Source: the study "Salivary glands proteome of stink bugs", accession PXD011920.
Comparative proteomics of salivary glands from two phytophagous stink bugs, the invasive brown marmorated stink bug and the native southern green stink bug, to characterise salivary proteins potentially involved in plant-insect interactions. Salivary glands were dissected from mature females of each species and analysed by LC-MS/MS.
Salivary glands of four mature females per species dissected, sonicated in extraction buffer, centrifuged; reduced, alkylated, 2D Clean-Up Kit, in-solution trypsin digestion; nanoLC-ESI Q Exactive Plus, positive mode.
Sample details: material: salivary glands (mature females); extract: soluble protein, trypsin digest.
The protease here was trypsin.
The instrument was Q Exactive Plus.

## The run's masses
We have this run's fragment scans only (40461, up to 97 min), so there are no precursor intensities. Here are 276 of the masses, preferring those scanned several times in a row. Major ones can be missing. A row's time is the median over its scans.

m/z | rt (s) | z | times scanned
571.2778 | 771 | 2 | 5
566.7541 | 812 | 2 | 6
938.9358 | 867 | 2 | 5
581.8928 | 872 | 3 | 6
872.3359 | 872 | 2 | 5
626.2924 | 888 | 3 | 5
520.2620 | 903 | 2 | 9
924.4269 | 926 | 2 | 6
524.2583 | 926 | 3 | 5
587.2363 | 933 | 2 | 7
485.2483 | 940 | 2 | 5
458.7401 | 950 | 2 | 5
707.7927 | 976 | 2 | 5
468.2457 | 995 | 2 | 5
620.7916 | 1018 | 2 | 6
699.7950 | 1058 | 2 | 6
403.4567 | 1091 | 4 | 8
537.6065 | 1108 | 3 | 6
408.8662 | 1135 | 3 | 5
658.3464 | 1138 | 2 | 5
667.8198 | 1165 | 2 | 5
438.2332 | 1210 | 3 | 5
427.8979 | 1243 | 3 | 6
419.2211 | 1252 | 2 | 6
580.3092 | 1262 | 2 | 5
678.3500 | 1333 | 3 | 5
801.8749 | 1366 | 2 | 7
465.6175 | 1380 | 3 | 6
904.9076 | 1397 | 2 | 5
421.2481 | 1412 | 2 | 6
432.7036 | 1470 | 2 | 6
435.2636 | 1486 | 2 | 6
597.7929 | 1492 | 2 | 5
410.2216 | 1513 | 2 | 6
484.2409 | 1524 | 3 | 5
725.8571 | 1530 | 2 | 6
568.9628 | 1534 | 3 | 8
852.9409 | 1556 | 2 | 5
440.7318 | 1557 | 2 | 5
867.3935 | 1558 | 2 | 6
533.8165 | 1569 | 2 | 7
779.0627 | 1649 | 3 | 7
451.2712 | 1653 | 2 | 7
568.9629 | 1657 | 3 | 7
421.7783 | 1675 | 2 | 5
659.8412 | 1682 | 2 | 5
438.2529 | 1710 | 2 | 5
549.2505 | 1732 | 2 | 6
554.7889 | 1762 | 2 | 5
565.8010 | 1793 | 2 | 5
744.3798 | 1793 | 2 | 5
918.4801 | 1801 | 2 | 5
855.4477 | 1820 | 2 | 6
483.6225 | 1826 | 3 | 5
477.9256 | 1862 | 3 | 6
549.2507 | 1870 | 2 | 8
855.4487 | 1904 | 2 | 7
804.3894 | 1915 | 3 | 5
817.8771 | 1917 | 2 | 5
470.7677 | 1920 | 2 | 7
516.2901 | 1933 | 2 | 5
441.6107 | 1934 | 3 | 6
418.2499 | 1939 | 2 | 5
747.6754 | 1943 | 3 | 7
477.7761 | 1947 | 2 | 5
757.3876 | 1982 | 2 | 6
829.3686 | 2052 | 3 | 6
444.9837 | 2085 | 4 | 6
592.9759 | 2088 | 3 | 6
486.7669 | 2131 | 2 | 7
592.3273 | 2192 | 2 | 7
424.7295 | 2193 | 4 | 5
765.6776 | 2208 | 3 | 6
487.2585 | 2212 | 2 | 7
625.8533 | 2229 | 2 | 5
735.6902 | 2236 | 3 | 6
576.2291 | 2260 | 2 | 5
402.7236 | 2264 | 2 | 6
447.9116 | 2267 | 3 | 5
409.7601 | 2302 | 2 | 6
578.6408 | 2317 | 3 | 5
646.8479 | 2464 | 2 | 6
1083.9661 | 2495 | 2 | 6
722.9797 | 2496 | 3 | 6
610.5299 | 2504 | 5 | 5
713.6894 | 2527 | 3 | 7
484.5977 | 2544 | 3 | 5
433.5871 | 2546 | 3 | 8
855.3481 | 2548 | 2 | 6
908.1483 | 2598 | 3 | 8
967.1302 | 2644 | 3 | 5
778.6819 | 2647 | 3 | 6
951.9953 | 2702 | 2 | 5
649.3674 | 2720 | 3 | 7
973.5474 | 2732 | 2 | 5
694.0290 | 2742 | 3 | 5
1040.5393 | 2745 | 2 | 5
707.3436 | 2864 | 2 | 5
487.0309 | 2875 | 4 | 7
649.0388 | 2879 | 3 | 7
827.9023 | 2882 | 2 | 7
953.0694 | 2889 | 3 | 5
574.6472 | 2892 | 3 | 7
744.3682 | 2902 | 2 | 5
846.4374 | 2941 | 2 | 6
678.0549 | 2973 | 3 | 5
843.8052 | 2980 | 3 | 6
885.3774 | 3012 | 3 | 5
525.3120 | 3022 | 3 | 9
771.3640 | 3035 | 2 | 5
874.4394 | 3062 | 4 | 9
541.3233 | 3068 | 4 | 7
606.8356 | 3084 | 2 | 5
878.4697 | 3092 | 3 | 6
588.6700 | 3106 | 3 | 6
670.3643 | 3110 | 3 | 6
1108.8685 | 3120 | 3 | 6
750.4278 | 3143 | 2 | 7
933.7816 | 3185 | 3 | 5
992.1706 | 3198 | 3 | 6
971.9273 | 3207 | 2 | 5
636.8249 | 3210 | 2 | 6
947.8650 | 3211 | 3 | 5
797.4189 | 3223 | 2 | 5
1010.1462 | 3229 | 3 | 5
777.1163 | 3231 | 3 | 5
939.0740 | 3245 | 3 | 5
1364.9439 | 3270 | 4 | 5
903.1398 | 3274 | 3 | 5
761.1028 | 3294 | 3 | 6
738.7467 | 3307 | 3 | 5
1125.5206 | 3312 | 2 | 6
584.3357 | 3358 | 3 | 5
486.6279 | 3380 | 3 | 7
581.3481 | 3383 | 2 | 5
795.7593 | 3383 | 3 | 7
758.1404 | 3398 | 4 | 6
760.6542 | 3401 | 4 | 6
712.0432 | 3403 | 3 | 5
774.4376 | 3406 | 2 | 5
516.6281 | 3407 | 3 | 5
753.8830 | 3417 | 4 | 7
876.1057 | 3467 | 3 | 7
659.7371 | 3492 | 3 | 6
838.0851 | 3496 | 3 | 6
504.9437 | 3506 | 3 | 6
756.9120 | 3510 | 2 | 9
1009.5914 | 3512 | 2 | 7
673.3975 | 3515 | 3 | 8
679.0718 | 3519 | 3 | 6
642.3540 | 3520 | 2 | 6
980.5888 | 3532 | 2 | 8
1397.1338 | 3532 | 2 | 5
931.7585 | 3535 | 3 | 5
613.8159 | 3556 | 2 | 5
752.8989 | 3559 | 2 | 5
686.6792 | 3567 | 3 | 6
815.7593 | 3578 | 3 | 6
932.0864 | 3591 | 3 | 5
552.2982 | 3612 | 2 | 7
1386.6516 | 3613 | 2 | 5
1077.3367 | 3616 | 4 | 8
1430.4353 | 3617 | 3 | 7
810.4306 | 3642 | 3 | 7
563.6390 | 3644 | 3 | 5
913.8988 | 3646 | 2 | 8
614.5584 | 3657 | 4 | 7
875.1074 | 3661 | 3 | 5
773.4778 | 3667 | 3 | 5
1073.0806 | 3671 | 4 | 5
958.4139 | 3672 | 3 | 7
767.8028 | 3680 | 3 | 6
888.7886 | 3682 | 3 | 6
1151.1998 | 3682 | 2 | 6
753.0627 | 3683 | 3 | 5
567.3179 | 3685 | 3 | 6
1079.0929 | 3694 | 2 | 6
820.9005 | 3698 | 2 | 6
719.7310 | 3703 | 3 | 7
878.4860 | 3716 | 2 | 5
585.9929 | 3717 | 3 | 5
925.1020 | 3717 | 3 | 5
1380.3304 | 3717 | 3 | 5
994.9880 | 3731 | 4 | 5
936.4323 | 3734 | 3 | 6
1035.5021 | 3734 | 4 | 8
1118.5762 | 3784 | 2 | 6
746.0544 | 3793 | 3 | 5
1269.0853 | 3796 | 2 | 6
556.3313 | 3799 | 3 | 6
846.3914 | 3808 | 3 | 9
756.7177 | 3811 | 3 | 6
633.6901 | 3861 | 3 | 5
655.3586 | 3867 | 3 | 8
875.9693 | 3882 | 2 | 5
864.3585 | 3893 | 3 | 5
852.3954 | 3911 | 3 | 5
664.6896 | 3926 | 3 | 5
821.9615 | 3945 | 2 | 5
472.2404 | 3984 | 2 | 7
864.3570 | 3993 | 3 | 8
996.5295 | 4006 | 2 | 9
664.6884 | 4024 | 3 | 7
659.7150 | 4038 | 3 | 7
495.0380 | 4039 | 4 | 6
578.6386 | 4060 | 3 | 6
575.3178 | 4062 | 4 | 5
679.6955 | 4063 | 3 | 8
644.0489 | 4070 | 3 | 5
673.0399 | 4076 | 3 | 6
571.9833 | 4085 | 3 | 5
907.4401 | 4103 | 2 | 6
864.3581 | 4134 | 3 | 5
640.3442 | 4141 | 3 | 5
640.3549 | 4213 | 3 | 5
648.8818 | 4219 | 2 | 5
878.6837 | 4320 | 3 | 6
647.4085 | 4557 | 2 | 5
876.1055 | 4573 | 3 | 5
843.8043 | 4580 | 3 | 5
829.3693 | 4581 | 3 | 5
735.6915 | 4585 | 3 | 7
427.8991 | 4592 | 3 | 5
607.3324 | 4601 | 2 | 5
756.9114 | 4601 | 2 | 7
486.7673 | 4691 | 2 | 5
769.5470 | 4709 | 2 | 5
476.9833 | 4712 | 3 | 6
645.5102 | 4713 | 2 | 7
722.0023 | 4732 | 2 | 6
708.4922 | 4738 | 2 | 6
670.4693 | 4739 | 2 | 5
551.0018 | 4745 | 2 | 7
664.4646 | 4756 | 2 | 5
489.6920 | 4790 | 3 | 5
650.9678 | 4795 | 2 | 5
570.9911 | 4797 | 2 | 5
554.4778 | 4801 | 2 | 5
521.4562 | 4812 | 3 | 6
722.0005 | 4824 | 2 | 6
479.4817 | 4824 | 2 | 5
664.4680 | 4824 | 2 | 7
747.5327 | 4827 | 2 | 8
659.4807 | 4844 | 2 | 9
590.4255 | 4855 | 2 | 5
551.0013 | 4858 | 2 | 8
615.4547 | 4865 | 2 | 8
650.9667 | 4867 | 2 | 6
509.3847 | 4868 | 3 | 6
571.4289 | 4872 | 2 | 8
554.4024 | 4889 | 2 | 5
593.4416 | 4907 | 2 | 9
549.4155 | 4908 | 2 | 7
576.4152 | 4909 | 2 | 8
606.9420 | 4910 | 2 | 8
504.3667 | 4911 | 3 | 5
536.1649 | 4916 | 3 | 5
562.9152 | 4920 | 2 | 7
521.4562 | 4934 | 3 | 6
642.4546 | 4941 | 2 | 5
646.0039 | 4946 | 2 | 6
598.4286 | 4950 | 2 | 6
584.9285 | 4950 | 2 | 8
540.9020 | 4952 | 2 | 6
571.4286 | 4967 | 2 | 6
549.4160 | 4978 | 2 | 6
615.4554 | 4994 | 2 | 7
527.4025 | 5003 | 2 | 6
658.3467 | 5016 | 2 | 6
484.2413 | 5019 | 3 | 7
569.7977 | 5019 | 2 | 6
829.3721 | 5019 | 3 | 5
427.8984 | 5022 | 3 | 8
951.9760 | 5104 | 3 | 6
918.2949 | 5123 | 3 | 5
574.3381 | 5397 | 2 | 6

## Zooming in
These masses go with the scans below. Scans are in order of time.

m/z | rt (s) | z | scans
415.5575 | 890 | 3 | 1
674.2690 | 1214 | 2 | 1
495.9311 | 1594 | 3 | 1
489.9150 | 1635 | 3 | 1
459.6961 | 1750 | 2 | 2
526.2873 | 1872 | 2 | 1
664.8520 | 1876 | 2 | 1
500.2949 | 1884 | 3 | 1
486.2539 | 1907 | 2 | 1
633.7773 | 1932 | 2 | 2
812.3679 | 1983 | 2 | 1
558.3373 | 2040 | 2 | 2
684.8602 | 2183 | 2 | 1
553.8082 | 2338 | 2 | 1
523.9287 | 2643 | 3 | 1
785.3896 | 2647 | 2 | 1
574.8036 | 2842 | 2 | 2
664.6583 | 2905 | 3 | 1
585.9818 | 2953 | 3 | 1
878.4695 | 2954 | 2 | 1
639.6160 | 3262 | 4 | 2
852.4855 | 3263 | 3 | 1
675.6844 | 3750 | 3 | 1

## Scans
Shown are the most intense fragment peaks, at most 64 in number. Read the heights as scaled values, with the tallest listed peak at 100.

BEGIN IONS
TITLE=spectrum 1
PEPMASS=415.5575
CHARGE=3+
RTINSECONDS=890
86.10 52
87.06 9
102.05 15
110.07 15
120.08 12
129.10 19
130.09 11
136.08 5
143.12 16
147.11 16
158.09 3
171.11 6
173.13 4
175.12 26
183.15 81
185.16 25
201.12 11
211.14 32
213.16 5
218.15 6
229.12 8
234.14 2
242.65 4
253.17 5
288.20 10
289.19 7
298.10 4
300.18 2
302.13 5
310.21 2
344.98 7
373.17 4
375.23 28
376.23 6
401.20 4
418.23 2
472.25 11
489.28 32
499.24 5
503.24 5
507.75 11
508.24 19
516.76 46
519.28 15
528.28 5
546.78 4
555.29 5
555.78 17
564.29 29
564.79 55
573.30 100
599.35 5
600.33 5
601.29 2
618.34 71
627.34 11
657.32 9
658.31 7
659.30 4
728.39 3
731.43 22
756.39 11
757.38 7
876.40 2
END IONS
Peak labels: {"175.12": "y1", "288.20": "y2", "375.23": "y3", "489.28": "y4", "876.40": "y7", "516.76": "y8++", "573.30": "y9++", "213.16": "b2", "627.34": "b5", "756.39": "b6", "158.09": "y1-NH3", "472.25": "y4-NH3", "601.29": "y5-NH3", "507.75": "y8-H2O++", "508.24": "y8-NH3++", "564.29": "y9-H2O++", "564.79": "y9-NH3++", "185.16": "a2", "599.35": "a5", "728.39": "a6", "173.13": "int(SL-CO)", "201.12": "int(SL)", "528.28": "int(LREE)", "86.10": "imm L/I", "87.06": "imm N", "102.05": "imm E"}
Suggested sequence: VLREEENSLR
Estimated confidence: 0.99

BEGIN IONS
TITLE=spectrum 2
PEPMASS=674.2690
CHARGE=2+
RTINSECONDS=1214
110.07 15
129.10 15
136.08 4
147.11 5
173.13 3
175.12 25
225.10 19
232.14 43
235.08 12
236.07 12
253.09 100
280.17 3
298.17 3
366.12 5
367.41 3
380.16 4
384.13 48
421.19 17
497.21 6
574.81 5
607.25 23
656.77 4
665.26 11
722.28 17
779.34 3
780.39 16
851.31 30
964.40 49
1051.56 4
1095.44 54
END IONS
Peak labels: {"175.12": "y1", "421.19": "y3", "607.25": "y5", "722.28": "y6", "851.31": "y7", "964.40": "y8", "1095.44": "y9", "253.09": "b2", "384.13": "b3", "497.21": "b4", "235.08": "b2-H2O", "366.12": "b3-H2O", "225.10": "a2", "665.26": "p-H2O++", "110.07": "imm H"}
Suggested sequence: DHMLEDADMDR
Estimated confidence: 0.99

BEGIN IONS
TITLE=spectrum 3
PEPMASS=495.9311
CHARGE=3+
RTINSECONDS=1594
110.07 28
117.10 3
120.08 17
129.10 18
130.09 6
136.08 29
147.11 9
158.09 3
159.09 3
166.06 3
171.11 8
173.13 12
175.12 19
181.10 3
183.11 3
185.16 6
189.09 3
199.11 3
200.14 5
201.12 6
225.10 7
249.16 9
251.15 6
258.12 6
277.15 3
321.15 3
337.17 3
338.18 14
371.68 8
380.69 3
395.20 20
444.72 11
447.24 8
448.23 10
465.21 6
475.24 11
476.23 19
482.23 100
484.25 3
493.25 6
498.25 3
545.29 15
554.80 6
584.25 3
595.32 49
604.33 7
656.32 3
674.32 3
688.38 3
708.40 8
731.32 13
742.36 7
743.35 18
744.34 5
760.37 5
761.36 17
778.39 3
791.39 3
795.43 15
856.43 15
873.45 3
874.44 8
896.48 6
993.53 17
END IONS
Peak labels: {"175.12": "y1", "338.18": "y2", "395.20": "y3", "482.23": "y4", "595.32": "y5", "708.40": "y6", "795.43": "y7", "896.48": "y8", "993.53": "y9", "493.25": "b4", "778.39": "b7", "158.09": "y1-NH3", "321.15": "y2-NH3", "465.21": "y4-NH3", "225.10": "b2-H2O", "475.24": "b4-H2O", "476.23": "b4-NH3", "674.32": "b6-NH3", "337.17": "b6-H2O++", "760.37": "b7-H2O", "761.36": "b7-NH3", "380.69": "b7-H2O++", "874.44": "b8-NH3", "171.11": "int(PT-CO)", "173.13": "int(SI-CO)", "181.10": "int(PT-H2O)", "183.11": "int(SI-H2O)", "189.09": "int(TS)", "199.11": "int(PT)", "201.12": "int(SI)", "251.15": "int(IH)", "110.07": "imm H", "136.08": "imm Y"}
Suggested sequence: QNIHPTSIISGYR
Estimated confidence: 0.99

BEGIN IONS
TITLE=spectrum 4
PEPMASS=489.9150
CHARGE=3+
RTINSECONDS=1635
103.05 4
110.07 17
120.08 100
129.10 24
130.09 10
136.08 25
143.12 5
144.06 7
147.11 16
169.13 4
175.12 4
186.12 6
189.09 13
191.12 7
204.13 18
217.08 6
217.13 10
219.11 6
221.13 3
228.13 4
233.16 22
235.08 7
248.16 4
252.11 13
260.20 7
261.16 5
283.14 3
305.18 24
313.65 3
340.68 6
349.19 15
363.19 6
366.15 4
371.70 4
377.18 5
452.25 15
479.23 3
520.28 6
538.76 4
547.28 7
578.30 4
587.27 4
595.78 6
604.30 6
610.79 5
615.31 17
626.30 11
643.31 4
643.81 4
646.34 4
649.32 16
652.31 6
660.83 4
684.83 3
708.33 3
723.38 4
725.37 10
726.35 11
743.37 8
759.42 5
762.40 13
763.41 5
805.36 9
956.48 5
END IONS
Peak labels: {"147.11": "y1", "204.13": "y2", "305.18": "y3", "452.25": "y4", "615.31": "y5", "743.37": "y6", "956.48": "y8", "547.28": "y9++", "604.30": "y10++", "660.83": "y11++", "261.16": "b2", "626.30": "b5", "313.65": "b5++", "725.37": "b6", "363.19": "b6++", "129.10": "y1-H2O", "130.09": "y1-NH3", "186.12": "y2-H2O", "726.35": "y6-NH3", "538.76": "y9-NH3++", "595.78": "y10-NH3++", "708.33": "b6-NH3", "652.31": "b11-H2O++", "233.16": "a2", "228.13": "int(LN)", "252.11": "int(NH)", "366.15": "int(NHN)", "479.23": "int(LNHN)", "110.07": "imm H", "120.08": "imm F", "136.08": "imm Y"}
Suggested sequence: FLNHNVQYFTGK
Estimated confidence: 0.90

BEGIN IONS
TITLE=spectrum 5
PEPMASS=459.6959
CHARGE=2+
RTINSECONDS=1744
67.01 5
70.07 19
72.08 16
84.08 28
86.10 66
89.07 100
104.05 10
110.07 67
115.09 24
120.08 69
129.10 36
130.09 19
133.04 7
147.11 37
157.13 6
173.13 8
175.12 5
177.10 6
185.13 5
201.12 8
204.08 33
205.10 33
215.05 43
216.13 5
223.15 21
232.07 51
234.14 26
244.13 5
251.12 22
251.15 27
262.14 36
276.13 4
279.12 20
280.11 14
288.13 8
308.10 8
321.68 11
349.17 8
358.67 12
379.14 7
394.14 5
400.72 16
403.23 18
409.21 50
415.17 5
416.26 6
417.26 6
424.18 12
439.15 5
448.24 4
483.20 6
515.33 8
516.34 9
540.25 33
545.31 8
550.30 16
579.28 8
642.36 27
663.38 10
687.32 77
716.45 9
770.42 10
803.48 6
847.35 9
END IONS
Peak labels: {"147.11": "y1", "262.14": "y2", "409.21": "y3", "540.25": "y4", "687.32": "y5", "847.35": "y6", "424.18": "y6++", "232.07": "b2", "379.14": "b3", "129.10": "y1-H2O", "130.09": "y1-NH3", "244.13": "y2-H2O", "415.17": "y6-H2O++", "204.08": "a2", "394.14": "int(MFD)", "439.15": "int(C[Carbamidomethyl]FM)", "84.08": "imm K-NH3", "104.05": "imm M", "120.08": "imm F", "133.04": "imm C(cam)"}
Suggested sequence: AC[Carbamidomethyl]FMFDK
Estimated confidence: 0.99

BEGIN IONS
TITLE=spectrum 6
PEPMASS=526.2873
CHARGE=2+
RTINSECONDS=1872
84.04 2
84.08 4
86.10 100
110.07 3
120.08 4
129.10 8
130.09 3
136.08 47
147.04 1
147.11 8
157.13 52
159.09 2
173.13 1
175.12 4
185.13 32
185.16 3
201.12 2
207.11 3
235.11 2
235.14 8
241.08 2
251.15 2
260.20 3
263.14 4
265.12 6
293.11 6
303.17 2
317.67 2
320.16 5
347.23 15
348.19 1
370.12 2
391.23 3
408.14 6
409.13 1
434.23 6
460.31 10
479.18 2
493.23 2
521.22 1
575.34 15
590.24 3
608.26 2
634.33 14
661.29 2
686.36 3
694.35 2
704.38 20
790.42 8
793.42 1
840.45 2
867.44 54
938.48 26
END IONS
Peak labels: {"147.11": "y1", "260.20": "y2", "347.23": "y3", "460.31": "y4", "575.34": "y5", "704.38": "y6", "867.44": "y7", "434.23": "y7++", "938.48": "y8", "185.13": "b2", "348.19": "b3", "129.10": "y1-H2O", "130.09": "y1-NH3", "686.36": "y6-H2O", "157.13": "a2", "173.13": "int(IS-CO)", "201.12": "int(IS)", "207.11": "int(AY-CO)", "235.11": "int(AY)", "265.12": "int(YE-CO)", "293.11": "int(YE)", "408.14": "int(YED)", "479.18": "int(AYED)", "521.22": "int(YEDI)", "84.04": "imm E-H2O", "84.08": "imm K-NH3", "86.10": "imm L/I", "136.08": "imm Y"}
Suggested sequence: LAYEDISLK
Estimated confidence: 0.99

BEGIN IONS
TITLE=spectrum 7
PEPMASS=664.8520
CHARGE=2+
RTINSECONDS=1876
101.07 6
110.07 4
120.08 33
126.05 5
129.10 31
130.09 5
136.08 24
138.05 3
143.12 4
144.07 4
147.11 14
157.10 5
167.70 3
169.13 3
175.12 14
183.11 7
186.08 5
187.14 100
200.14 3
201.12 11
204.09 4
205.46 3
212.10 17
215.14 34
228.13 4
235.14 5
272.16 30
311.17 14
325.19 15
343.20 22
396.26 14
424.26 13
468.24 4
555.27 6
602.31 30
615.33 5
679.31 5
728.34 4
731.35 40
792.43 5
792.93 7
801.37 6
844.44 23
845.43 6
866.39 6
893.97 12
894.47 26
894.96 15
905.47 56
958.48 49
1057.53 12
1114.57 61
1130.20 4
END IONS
Peak labels: {"175.12": "y1", "343.20": "y3", "602.31": "y5", "731.35": "y6", "844.44": "y7", "958.48": "y8", "1057.53": "y9", "1114.57": "y10", "215.14": "b2", "272.16": "b3", "468.24": "b5-NH3", "187.14": "a2", "129.10": "int(GV-CO)", "157.10": "int(GV)", "200.14": "int(NL-CO)", "228.13": "int(NL)"}
Suggested sequence: TIGVNLEC[Carbamidomethyl]VPAR
Estimated confidence: 0.99

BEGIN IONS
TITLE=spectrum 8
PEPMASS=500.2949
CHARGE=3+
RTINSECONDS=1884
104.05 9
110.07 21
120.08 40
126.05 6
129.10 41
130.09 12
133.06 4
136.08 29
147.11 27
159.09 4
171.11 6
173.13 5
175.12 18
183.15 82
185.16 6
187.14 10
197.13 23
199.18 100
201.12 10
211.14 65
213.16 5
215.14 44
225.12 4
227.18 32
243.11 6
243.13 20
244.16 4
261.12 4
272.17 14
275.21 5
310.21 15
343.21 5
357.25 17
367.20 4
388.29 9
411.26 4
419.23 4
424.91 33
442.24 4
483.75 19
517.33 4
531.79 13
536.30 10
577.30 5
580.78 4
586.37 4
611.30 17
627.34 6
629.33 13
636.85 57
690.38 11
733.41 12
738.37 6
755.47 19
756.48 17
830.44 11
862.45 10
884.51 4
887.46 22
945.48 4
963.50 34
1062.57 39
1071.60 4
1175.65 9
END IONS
Peak labels: {"147.11": "y1", "275.21": "y2", "388.29": "y3", "517.33": "y4", "733.41": "y6", "862.45": "y7", "963.50": "y8", "1062.57": "y9", "531.79": "y9++", "1175.65": "y10", "636.85": "y11++", "424.91": "y11+++", "227.18": "b2", "129.10": "y1-H2O", "130.09": "y1-NH3", "945.48": "y8-H2O", "199.18": "a2", "310.21": "int(PLV)", "411.26": "int(PLVT)"}
Suggested sequence: IIPLVTESEEIKK
Estimated confidence: 0.99

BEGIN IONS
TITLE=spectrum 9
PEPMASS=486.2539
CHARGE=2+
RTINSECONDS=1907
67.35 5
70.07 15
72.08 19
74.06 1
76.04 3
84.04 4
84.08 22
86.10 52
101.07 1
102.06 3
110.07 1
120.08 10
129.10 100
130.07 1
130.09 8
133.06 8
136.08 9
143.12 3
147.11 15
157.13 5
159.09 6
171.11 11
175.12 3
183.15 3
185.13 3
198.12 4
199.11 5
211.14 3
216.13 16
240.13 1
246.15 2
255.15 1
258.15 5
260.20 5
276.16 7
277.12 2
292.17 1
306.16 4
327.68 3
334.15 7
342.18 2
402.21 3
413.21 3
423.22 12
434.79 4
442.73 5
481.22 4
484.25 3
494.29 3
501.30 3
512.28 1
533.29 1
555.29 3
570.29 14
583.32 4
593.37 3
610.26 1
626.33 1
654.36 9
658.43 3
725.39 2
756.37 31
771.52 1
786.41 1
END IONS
Peak labels: {"147.11": "y1", "276.16": "y2", "423.22": "y3", "570.29": "y4", "756.37": "y5", "442.73": "y6++", "216.13": "b2", "402.21": "b3", "129.10": "y1-H2O", "130.09": "y1-NH3", "258.15": "y2-H2O", "198.12": "b2-H2O", "199.11": "b2-NH3", "481.22": "int(WFF)", "610.26": "int(WFFE)", "84.04": "imm E-H2O", "84.08": "imm K-NH3", "102.06": "imm E", "120.08": "imm F", "159.09": "imm W"}
Suggested sequence: SKWFFEK
Estimated confidence: 0.99

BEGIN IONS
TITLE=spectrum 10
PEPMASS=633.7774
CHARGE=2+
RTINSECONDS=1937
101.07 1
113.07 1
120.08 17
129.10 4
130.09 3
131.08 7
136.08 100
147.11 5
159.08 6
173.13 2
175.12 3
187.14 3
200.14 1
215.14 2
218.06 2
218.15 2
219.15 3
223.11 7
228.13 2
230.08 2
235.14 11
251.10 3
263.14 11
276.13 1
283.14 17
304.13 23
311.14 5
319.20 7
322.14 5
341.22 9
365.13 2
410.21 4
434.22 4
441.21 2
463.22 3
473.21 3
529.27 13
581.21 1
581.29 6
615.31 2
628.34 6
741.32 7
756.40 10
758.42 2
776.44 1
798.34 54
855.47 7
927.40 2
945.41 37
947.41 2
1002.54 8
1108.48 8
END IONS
Peak labels: {"147.11": "y1", "218.15": "y2", "319.20": "y3", "434.22": "y4", "581.29": "y5", "741.32": "y6", "798.34": "y7", "945.41": "y8", "473.21": "y8++", "1108.48": "y9", "159.08": "b2", "322.14": "b3", "129.10": "y1-H2O", "130.09": "y1-NH3", "200.14": "y2-H2O", "927.40": "y8-H2O", "304.13": "b3-H2O", "131.08": "a2", "218.06": "int(GC[Carbamidomethyl])", "223.11": "int(SY-CO)", "251.10": "int(SY)", "283.14": "int(YF-CO)", "311.14": "int(YF)", "365.13": "int(FGC[Carbamidomethyl])", "120.08": "imm F", "136.08": "imm Y"}
Suggested sequence: ASYFGC[Carbamidomethyl]FDTAK
Estimated confidence: 0.99

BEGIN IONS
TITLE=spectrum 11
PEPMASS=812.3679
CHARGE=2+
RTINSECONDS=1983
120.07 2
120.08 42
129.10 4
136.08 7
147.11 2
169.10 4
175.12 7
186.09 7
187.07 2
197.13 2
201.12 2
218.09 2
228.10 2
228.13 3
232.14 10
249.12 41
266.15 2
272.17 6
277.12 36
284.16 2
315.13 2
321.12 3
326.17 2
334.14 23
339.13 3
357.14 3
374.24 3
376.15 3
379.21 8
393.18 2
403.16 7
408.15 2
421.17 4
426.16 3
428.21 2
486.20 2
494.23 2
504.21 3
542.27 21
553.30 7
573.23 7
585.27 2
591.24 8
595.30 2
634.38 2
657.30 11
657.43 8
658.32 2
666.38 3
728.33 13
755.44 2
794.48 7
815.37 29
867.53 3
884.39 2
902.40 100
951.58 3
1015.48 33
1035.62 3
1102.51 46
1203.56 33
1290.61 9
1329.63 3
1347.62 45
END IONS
Peak labels: {"175.12": "y1", "232.14": "y2", "379.21": "y3", "542.27": "y4", "657.30": "y5", "728.33": "y6", "815.37": "y7", "902.40": "y8", "1015.48": "y9", "1102.51": "y10", "1203.56": "y11", "1347.62": "y13", "277.12": "b2", "334.14": "b3", "421.17": "b4", "884.39": "y8-H2O", "403.16": "b4-H2O", "504.21": "b5-H2O", "591.24": "b6-H2O", "249.12": "a2", "393.18": "a4", "187.07": "int(EG)", "201.12": "int(SI)", "120.08": "imm F", "136.08": "imm Y"}
Suggested sequence: FEGSTSISSADYFGR
Estimated confidence: 0.99

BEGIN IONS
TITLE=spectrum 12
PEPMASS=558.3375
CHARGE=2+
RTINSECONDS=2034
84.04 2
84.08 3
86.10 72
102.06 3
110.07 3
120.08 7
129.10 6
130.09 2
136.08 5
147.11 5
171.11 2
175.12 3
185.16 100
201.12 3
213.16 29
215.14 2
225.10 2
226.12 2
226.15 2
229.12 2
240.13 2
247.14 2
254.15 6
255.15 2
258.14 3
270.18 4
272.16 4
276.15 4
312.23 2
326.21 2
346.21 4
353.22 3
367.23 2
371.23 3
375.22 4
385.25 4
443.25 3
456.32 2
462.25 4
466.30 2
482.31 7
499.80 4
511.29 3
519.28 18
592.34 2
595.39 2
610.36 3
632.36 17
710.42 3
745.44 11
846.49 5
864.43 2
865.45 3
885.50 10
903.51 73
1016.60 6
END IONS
Peak labels: {"147.11": "y1", "276.15": "y2", "375.22": "y3", "462.25": "y4", "519.28": "y5", "632.36": "y6", "745.44": "y7", "846.49": "y8", "903.51": "y9", "1016.60": "y10", "213.16": "b2", "270.18": "b3", "371.23": "b4", "129.10": "y1-H2O", "130.09": "y1-NH3", "258.14": "y2-H2O", "885.50": "y9-H2O", "443.25": "y9-H2O++", "499.80": "y10-H2O++", "353.22": "b4-H2O", "466.30": "b5-H2O", "185.16": "a2", "171.11": "int(IG)", "201.12": "int(VE-CO)", "215.14": "int(TL)", "229.12": "int(VE)", "254.15": "int(IGT-H2O)", "272.16": "int(IGT)", "385.25": "int(IGTL)", "84.04": "imm E-H2O", "84.08": "imm K-NH3", "86.10": "imm L/I", "102.06": "imm E"}
Suggested sequence: VIGTLLGSVEK
Estimated confidence: 0.99

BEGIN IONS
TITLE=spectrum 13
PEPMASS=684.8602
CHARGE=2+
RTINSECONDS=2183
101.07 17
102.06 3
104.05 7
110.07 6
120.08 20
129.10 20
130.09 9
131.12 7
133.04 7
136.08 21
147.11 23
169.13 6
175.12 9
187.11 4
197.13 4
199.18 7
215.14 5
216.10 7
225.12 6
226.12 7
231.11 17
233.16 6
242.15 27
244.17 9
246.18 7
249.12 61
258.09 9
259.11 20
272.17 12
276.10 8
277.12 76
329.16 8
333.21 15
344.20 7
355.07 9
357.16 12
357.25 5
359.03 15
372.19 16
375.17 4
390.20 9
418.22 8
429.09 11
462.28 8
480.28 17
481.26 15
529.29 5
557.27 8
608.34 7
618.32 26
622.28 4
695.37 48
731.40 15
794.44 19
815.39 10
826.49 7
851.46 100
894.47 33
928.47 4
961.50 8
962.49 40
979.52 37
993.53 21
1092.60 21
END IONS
Peak labels: {"147.11": "y1", "246.18": "y2", "333.21": "y3", "480.28": "y4", "608.34": "y5", "695.37": "y6", "794.44": "y7", "851.46": "y8", "979.52": "y9", "1092.60": "y10", "277.12": "b2", "390.20": "b3", "129.10": "y1-H2O", "130.09": "y1-NH3", "962.49": "y9-NH3", "481.26": "y9-H2O++", "259.11": "b2-H2O", "372.19": "b3-H2O", "557.27": "b5-H2O", "102.06": "a1", "249.12": "a2", "187.11": "int(VS)", "216.10": "int(SQ)", "242.15": "int(IQ)", "101.07": "imm Q", "120.08": "imm F"}
Suggested sequence: EFIQGVSQFSVK
Estimated confidence: 0.99

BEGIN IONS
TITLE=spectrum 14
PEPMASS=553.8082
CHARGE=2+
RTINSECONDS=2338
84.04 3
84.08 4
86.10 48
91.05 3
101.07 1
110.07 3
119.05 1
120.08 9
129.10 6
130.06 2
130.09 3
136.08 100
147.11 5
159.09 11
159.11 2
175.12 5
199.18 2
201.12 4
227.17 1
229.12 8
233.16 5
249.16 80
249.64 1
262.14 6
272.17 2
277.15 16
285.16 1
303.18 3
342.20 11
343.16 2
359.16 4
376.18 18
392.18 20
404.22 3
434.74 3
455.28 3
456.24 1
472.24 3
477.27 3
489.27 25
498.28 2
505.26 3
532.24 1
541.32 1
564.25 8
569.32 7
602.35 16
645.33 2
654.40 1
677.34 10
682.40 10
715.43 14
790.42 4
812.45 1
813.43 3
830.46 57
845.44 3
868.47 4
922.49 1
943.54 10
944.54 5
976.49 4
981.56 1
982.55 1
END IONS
Peak labels: {"147.11": "y1", "262.14": "y2", "376.18": "y3", "489.27": "y4", "602.35": "y5", "715.43": "y6", "830.46": "y7", "943.54": "y8", "277.15": "b2", "392.18": "b3", "505.26": "b4", "129.10": "y1-H2O", "130.09": "y1-NH3", "359.16": "y3-NH3", "472.24": "y4-NH3", "812.45": "y7-H2O", "813.43": "y7-NH3", "249.16": "a2", "477.27": "a4", "199.18": "int(LI-CO)", "201.12": "int(LD-CO)", "227.17": "int(LI)", "229.12": "int(LD)", "342.20": "int(LDL)", "343.16": "int(LND)", "455.28": "int(LDLI)", "456.24": "int(ILND)", "84.08": "imm K-NH3", "86.10": "imm L/I", "136.08": "imm Y"}
Suggested sequence: YLDLILNDK
Estimated confidence: 0.99

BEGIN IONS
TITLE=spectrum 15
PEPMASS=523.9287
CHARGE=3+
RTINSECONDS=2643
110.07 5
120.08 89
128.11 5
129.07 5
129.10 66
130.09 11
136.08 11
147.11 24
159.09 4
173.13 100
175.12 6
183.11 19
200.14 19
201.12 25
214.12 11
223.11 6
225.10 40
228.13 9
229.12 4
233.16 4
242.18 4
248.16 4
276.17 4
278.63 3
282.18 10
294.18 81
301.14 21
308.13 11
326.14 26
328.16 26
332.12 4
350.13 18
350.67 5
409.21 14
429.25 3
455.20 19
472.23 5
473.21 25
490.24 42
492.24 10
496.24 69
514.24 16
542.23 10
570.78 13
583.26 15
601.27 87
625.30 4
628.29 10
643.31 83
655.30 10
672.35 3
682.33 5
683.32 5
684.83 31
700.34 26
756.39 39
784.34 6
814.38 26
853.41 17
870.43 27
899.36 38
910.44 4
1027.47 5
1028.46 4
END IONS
Peak labels: {"147.11": "y1", "294.18": "y2", "409.21": "y3", "496.24": "y4", "643.31": "y5", "756.39": "y6", "870.43": "y7", "225.10": "b2", "326.14": "b3", "473.21": "b4", "601.27": "b5", "301.14": "b5++", "700.34": "b6", "350.67": "b6++", "814.38": "b7", "129.10": "y1-H2O", "130.09": "y1-NH3", "276.17": "y2-H2O", "625.30": "y5-H2O", "853.41": "y7-NH3", "308.13": "b3-H2O", "455.20": "b4-H2O", "583.26": "b5-H2O", "682.33": "b6-H2O", "683.32": "b6-NH3", "910.44": "b8-NH3", "200.14": "int(QV-CO)", "214.12": "int(VN)", "228.13": "int(QV)", "332.12": "int(FSD-H2O)", "350.13": "int(FSD)", "514.24": "int(HTFQ)", "110.07": "imm H", "120.08": "imm F"}
Suggested sequence: SHTFQVNLFSDFK
Estimated confidence: 0.99

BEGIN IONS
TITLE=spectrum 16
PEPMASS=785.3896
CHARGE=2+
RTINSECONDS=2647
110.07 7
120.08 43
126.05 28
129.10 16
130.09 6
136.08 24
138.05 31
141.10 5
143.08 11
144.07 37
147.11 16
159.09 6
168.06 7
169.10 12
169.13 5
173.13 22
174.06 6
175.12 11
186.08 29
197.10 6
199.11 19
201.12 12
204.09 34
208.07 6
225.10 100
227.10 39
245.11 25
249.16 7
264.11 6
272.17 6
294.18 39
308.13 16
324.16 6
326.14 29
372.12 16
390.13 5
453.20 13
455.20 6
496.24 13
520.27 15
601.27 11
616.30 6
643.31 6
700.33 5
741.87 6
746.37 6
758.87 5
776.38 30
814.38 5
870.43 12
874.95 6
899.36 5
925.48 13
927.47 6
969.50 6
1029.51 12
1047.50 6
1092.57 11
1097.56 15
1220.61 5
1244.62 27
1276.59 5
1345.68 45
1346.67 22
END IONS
The same neutral mass as scan 15, at another charge and at about the same time. Recurring here: scan 15's b3, b5, b7, y1, y2, y4, y5 and y7.
Peak labels: {"147.11": "y1", "294.18": "y2", "496.24": "y4", "643.31": "y5", "870.43": "y7", "969.50": "y8", "1097.56": "y9", "1244.62": "y10", "1345.68": "y11", "741.87": "y12++", "225.10": "b2", "326.14": "b3", "601.27": "b5", "814.38": "b7", "927.47": "b8", "1276.59": "b11", "129.10": "y1-H2O", "130.09": "y1-NH3", "308.13": "b3-H2O", "455.20": "b4-H2O", "197.10": "a2", "776.38": "p-H2O++", "110.07": "imm H", "120.08": "imm F"}
Suggested sequence: SHTFQVNLFSDFK
Estimated confidence: 0.99

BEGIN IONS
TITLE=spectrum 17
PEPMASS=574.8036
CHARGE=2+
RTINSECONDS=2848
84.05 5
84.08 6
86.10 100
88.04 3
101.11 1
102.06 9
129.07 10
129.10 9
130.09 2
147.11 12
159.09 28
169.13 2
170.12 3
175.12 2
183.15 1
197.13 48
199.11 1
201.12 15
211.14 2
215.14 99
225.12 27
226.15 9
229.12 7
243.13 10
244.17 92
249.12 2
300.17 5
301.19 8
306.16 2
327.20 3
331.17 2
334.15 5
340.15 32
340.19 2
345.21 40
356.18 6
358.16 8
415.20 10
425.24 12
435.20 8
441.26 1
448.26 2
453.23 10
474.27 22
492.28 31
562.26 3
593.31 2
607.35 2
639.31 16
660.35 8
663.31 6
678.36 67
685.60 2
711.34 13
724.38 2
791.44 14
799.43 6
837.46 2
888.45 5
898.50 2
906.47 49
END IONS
Peak labels: {"147.11": "y1", "244.17": "y2", "345.21": "y3", "492.28": "y4", "678.36": "y5", "791.44": "y6", "906.47": "y7", "243.13": "b2", "358.16": "b3", "129.10": "y1-H2O", "130.09": "y1-NH3", "226.15": "y2-H2O", "327.20": "y3-H2O", "474.27": "y4-H2O", "660.35": "y5-H2O", "331.17": "y5-NH3++", "888.45": "y7-H2O", "225.12": "b2-H2O", "340.15": "b3-H2O", "453.23": "b4-H2O", "639.31": "b5-H2O", "102.06": "a1", "215.14": "a2", "199.11": "int(TP)", "201.12": "int(ID-CO)", "229.12": "int(ID)", "249.12": "int(FT)", "300.17": "int(LW)", "306.16": "int(WF-CO)", "334.15": "int(WF)", "415.20": "int(DLW)", "435.20": "int(WFT)", "562.26": "int(DLWF)", "84.05": "imm E-H2O", "84.08": "imm K-NH3", "86.10": "imm L/I", "88.04": "imm D", "101.11": "imm K", "159.09": "imm W"}
Suggested sequence: EIDLWFTPK
Estimated confidence: 0.99

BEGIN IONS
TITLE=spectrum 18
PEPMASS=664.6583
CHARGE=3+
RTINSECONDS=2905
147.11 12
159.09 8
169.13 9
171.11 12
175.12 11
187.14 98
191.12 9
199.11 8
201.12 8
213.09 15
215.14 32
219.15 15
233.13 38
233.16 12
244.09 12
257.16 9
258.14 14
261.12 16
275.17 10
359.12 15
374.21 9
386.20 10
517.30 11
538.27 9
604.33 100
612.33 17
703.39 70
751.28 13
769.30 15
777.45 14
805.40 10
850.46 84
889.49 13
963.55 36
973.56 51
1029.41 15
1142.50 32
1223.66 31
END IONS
Peak labels: {"147.11": "y1", "275.17": "y2", "517.30": "y4", "604.33": "y5", "703.39": "y6", "850.46": "y7", "963.55": "y8", "1223.66": "y10", "612.33": "y10++", "244.09": "b3", "359.12": "b4", "769.30": "b8", "1029.41": "b10", "1142.50": "b11", "257.16": "y2-H2O", "258.14": "y2-NH3", "386.20": "y3-H2O", "751.28": "b8-H2O", "171.11": "int(PT-CO)", "199.11": "int(PT)", "201.12": "int(SL)", "213.09": "int(DP)", "233.13": "int(PY-CO)", "261.12": "int(PY)", "374.21": "int(PYL)"}
Suggested sequence: GADDPDPTPYLFVSLEQK
Estimated confidence: 0.99

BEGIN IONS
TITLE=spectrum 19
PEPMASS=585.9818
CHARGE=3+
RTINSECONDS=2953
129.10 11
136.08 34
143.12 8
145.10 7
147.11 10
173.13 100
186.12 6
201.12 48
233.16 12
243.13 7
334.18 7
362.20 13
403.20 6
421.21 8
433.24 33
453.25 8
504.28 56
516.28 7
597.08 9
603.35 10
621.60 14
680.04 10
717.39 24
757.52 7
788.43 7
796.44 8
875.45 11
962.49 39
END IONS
Peak labels: {"147.11": "y1", "362.20": "y3", "433.24": "y4", "504.28": "y5", "603.35": "y6", "717.39": "y7", "788.43": "y8", "875.45": "y9", "962.49": "y10", "201.12": "b2", "421.21": "b4", "129.10": "y1-H2O", "403.20": "b4-H2O", "516.28": "b5-H2O", "173.13": "a2", "334.18": "int(LYG)", "136.08": "imm Y"}
Suggested sequence: SLYGIFLSSANVAASQK
Estimated confidence: 0.99

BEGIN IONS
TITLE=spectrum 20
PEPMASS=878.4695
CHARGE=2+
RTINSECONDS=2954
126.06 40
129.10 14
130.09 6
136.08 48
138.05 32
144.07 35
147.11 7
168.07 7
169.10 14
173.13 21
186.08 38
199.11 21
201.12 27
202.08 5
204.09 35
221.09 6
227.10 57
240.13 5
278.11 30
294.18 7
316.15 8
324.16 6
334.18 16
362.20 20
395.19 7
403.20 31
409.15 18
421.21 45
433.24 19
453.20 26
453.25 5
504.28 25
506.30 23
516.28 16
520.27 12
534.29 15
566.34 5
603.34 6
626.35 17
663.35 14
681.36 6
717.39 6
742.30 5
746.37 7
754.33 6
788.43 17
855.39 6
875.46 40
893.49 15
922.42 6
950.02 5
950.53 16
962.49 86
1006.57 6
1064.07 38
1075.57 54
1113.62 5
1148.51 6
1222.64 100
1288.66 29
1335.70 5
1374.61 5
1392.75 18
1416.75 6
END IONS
The same neutral mass as scan 19, in a different charge state and at about the same time. Shared peaks include scan 19's y3, y4, y5, y6, y7, y8, y9 and y10.
Peak labels: {"147.11": "y1", "362.20": "y3", "433.24": "y4", "504.28": "y5", "603.34": "y6", "717.39": "y7", "788.43": "y8", "875.46": "y9", "962.49": "y10", "1075.57": "y11", "1222.64": "y12", "1392.75": "y14", "201.12": "b2", "421.21": "b4", "534.29": "b5", "681.36": "b6", "129.10": "y1-H2O", "130.09": "y1-NH3", "403.20": "b4-H2O", "516.28": "b5-H2O", "663.35": "b6-H2O", "173.13": "a2", "506.30": "a5", "221.09": "int(YG)", "334.18": "int(LYG)", "136.08": "imm Y"}
Suggested sequence: SLYGIFLSSANVAASQK
Estimated confidence: 0.99

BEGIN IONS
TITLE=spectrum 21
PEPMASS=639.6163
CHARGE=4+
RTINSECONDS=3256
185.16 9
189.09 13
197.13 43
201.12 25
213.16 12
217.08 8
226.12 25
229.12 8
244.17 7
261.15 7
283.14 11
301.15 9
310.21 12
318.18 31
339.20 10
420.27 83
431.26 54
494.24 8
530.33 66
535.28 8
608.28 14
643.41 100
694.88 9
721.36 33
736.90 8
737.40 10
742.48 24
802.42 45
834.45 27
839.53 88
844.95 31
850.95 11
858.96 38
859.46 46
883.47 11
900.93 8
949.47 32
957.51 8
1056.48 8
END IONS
Peak labels: {"261.15": "y2", "318.18": "y3", "431.26": "y4", "530.33": "y5", "643.41": "y6", "742.48": "y7", "839.53": "y8", "420.27": "y8++", "494.24": "b4", "608.28": "b5", "721.36": "b6", "834.45": "b7", "949.47": "b8", "802.42": "b14++", "535.28": "b14+++", "858.96": "b15++", "301.15": "y3-NH3", "185.16": "int(VL-CO)", "197.13": "int(PV)", "201.12": "int(LD-CO)", "213.16": "int(VL)", "226.12": "int(PQ)", "229.12": "int(LD)", "310.21": "int(IPV)", "339.20": "int(PQL)", "859.46": "b15++ 13C"}
Suggested sequence: NELHNLLDKPQLMGIPVLVLGNK
Estimated confidence: 0.99

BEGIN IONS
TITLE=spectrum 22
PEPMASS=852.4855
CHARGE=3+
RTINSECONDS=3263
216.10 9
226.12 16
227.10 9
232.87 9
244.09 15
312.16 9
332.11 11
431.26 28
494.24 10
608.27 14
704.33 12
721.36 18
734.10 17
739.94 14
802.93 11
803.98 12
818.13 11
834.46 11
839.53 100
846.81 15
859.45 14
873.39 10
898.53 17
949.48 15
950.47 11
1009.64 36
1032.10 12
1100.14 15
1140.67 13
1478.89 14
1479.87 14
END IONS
Same neutral mass as scan 21, in a different charge state and at about the same time. The peaks in common include that scan's b4, b5, b6, b7, b8, y4 and y8.
Peak labels: {"431.26": "y4", "839.53": "y8", "1009.64": "y10", "1140.67": "y11", "1478.89": "y14", "739.94": "y14++", "803.98": "y15++", "1100.14": "y20++", "244.09": "b2", "494.24": "b4", "608.27": "b5", "721.36": "b6", "834.46": "b7", "949.48": "b8", "704.33": "b6-NH3", "216.10": "a2", "846.81": "p-NH3+++", "226.12": "int(PQ)"}
Suggested sequence: NELHNLLDKPQLMGIPVLVLGNK
Estimated confidence: 0.99

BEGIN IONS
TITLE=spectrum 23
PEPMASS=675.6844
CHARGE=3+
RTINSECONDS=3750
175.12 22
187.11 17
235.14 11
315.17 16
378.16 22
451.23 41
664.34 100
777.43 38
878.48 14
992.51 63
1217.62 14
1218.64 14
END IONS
Peak labels: {"175.12": "y1", "451.23": "y3", "664.34": "y5", "878.48": "y7", "992.51": "y8", "378.16": "b3", "1217.62": "y10-NH3", "187.11": "a2", "315.17": "int(VNT)"}
Suggested sequence: VDYVNTVLENTLNVFER
Estimated confidence: 0.90

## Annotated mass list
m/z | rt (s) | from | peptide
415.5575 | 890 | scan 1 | VLREEENSLR
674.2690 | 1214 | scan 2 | DHMLEDADMDR
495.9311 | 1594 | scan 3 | QNIHPTSIISGYR
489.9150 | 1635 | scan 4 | FLNHNVQYFTGK
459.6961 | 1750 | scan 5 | AC[Carbamidomethyl]FMFDK
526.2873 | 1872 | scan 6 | LAYEDISLK
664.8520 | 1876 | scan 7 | TIGVNLEC[Carbamidomethyl]VPAR
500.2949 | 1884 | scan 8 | IIPLVTESEEIKK
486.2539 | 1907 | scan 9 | SKWFFEK
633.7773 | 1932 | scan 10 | ASYFGC[Carbamidomethyl]FDTAK
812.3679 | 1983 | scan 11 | FEGSTSISSADYFGR
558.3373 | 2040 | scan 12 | VIGTLLGSVEK
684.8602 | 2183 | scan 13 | EFIQGVSQFSVK
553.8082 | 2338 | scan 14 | YLDLILNDK
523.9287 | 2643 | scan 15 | SHTFQVNLFSDFK
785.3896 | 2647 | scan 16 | SHTFQVNLFSDFK
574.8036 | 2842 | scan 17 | EIDLWFTPK
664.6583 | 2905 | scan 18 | GADDPDPTPYLFVSLEQK
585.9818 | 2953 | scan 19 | SLYGIFLSSANVAASQK
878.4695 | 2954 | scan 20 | SLYGIFLSSANVAASQK
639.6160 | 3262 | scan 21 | NELHNLLDKPQLMGIPVLVLGNK
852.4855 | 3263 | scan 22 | NELHNLLDKPQLMGIPVLVLGNK
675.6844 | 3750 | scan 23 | VDYVNTVLENTLNVFER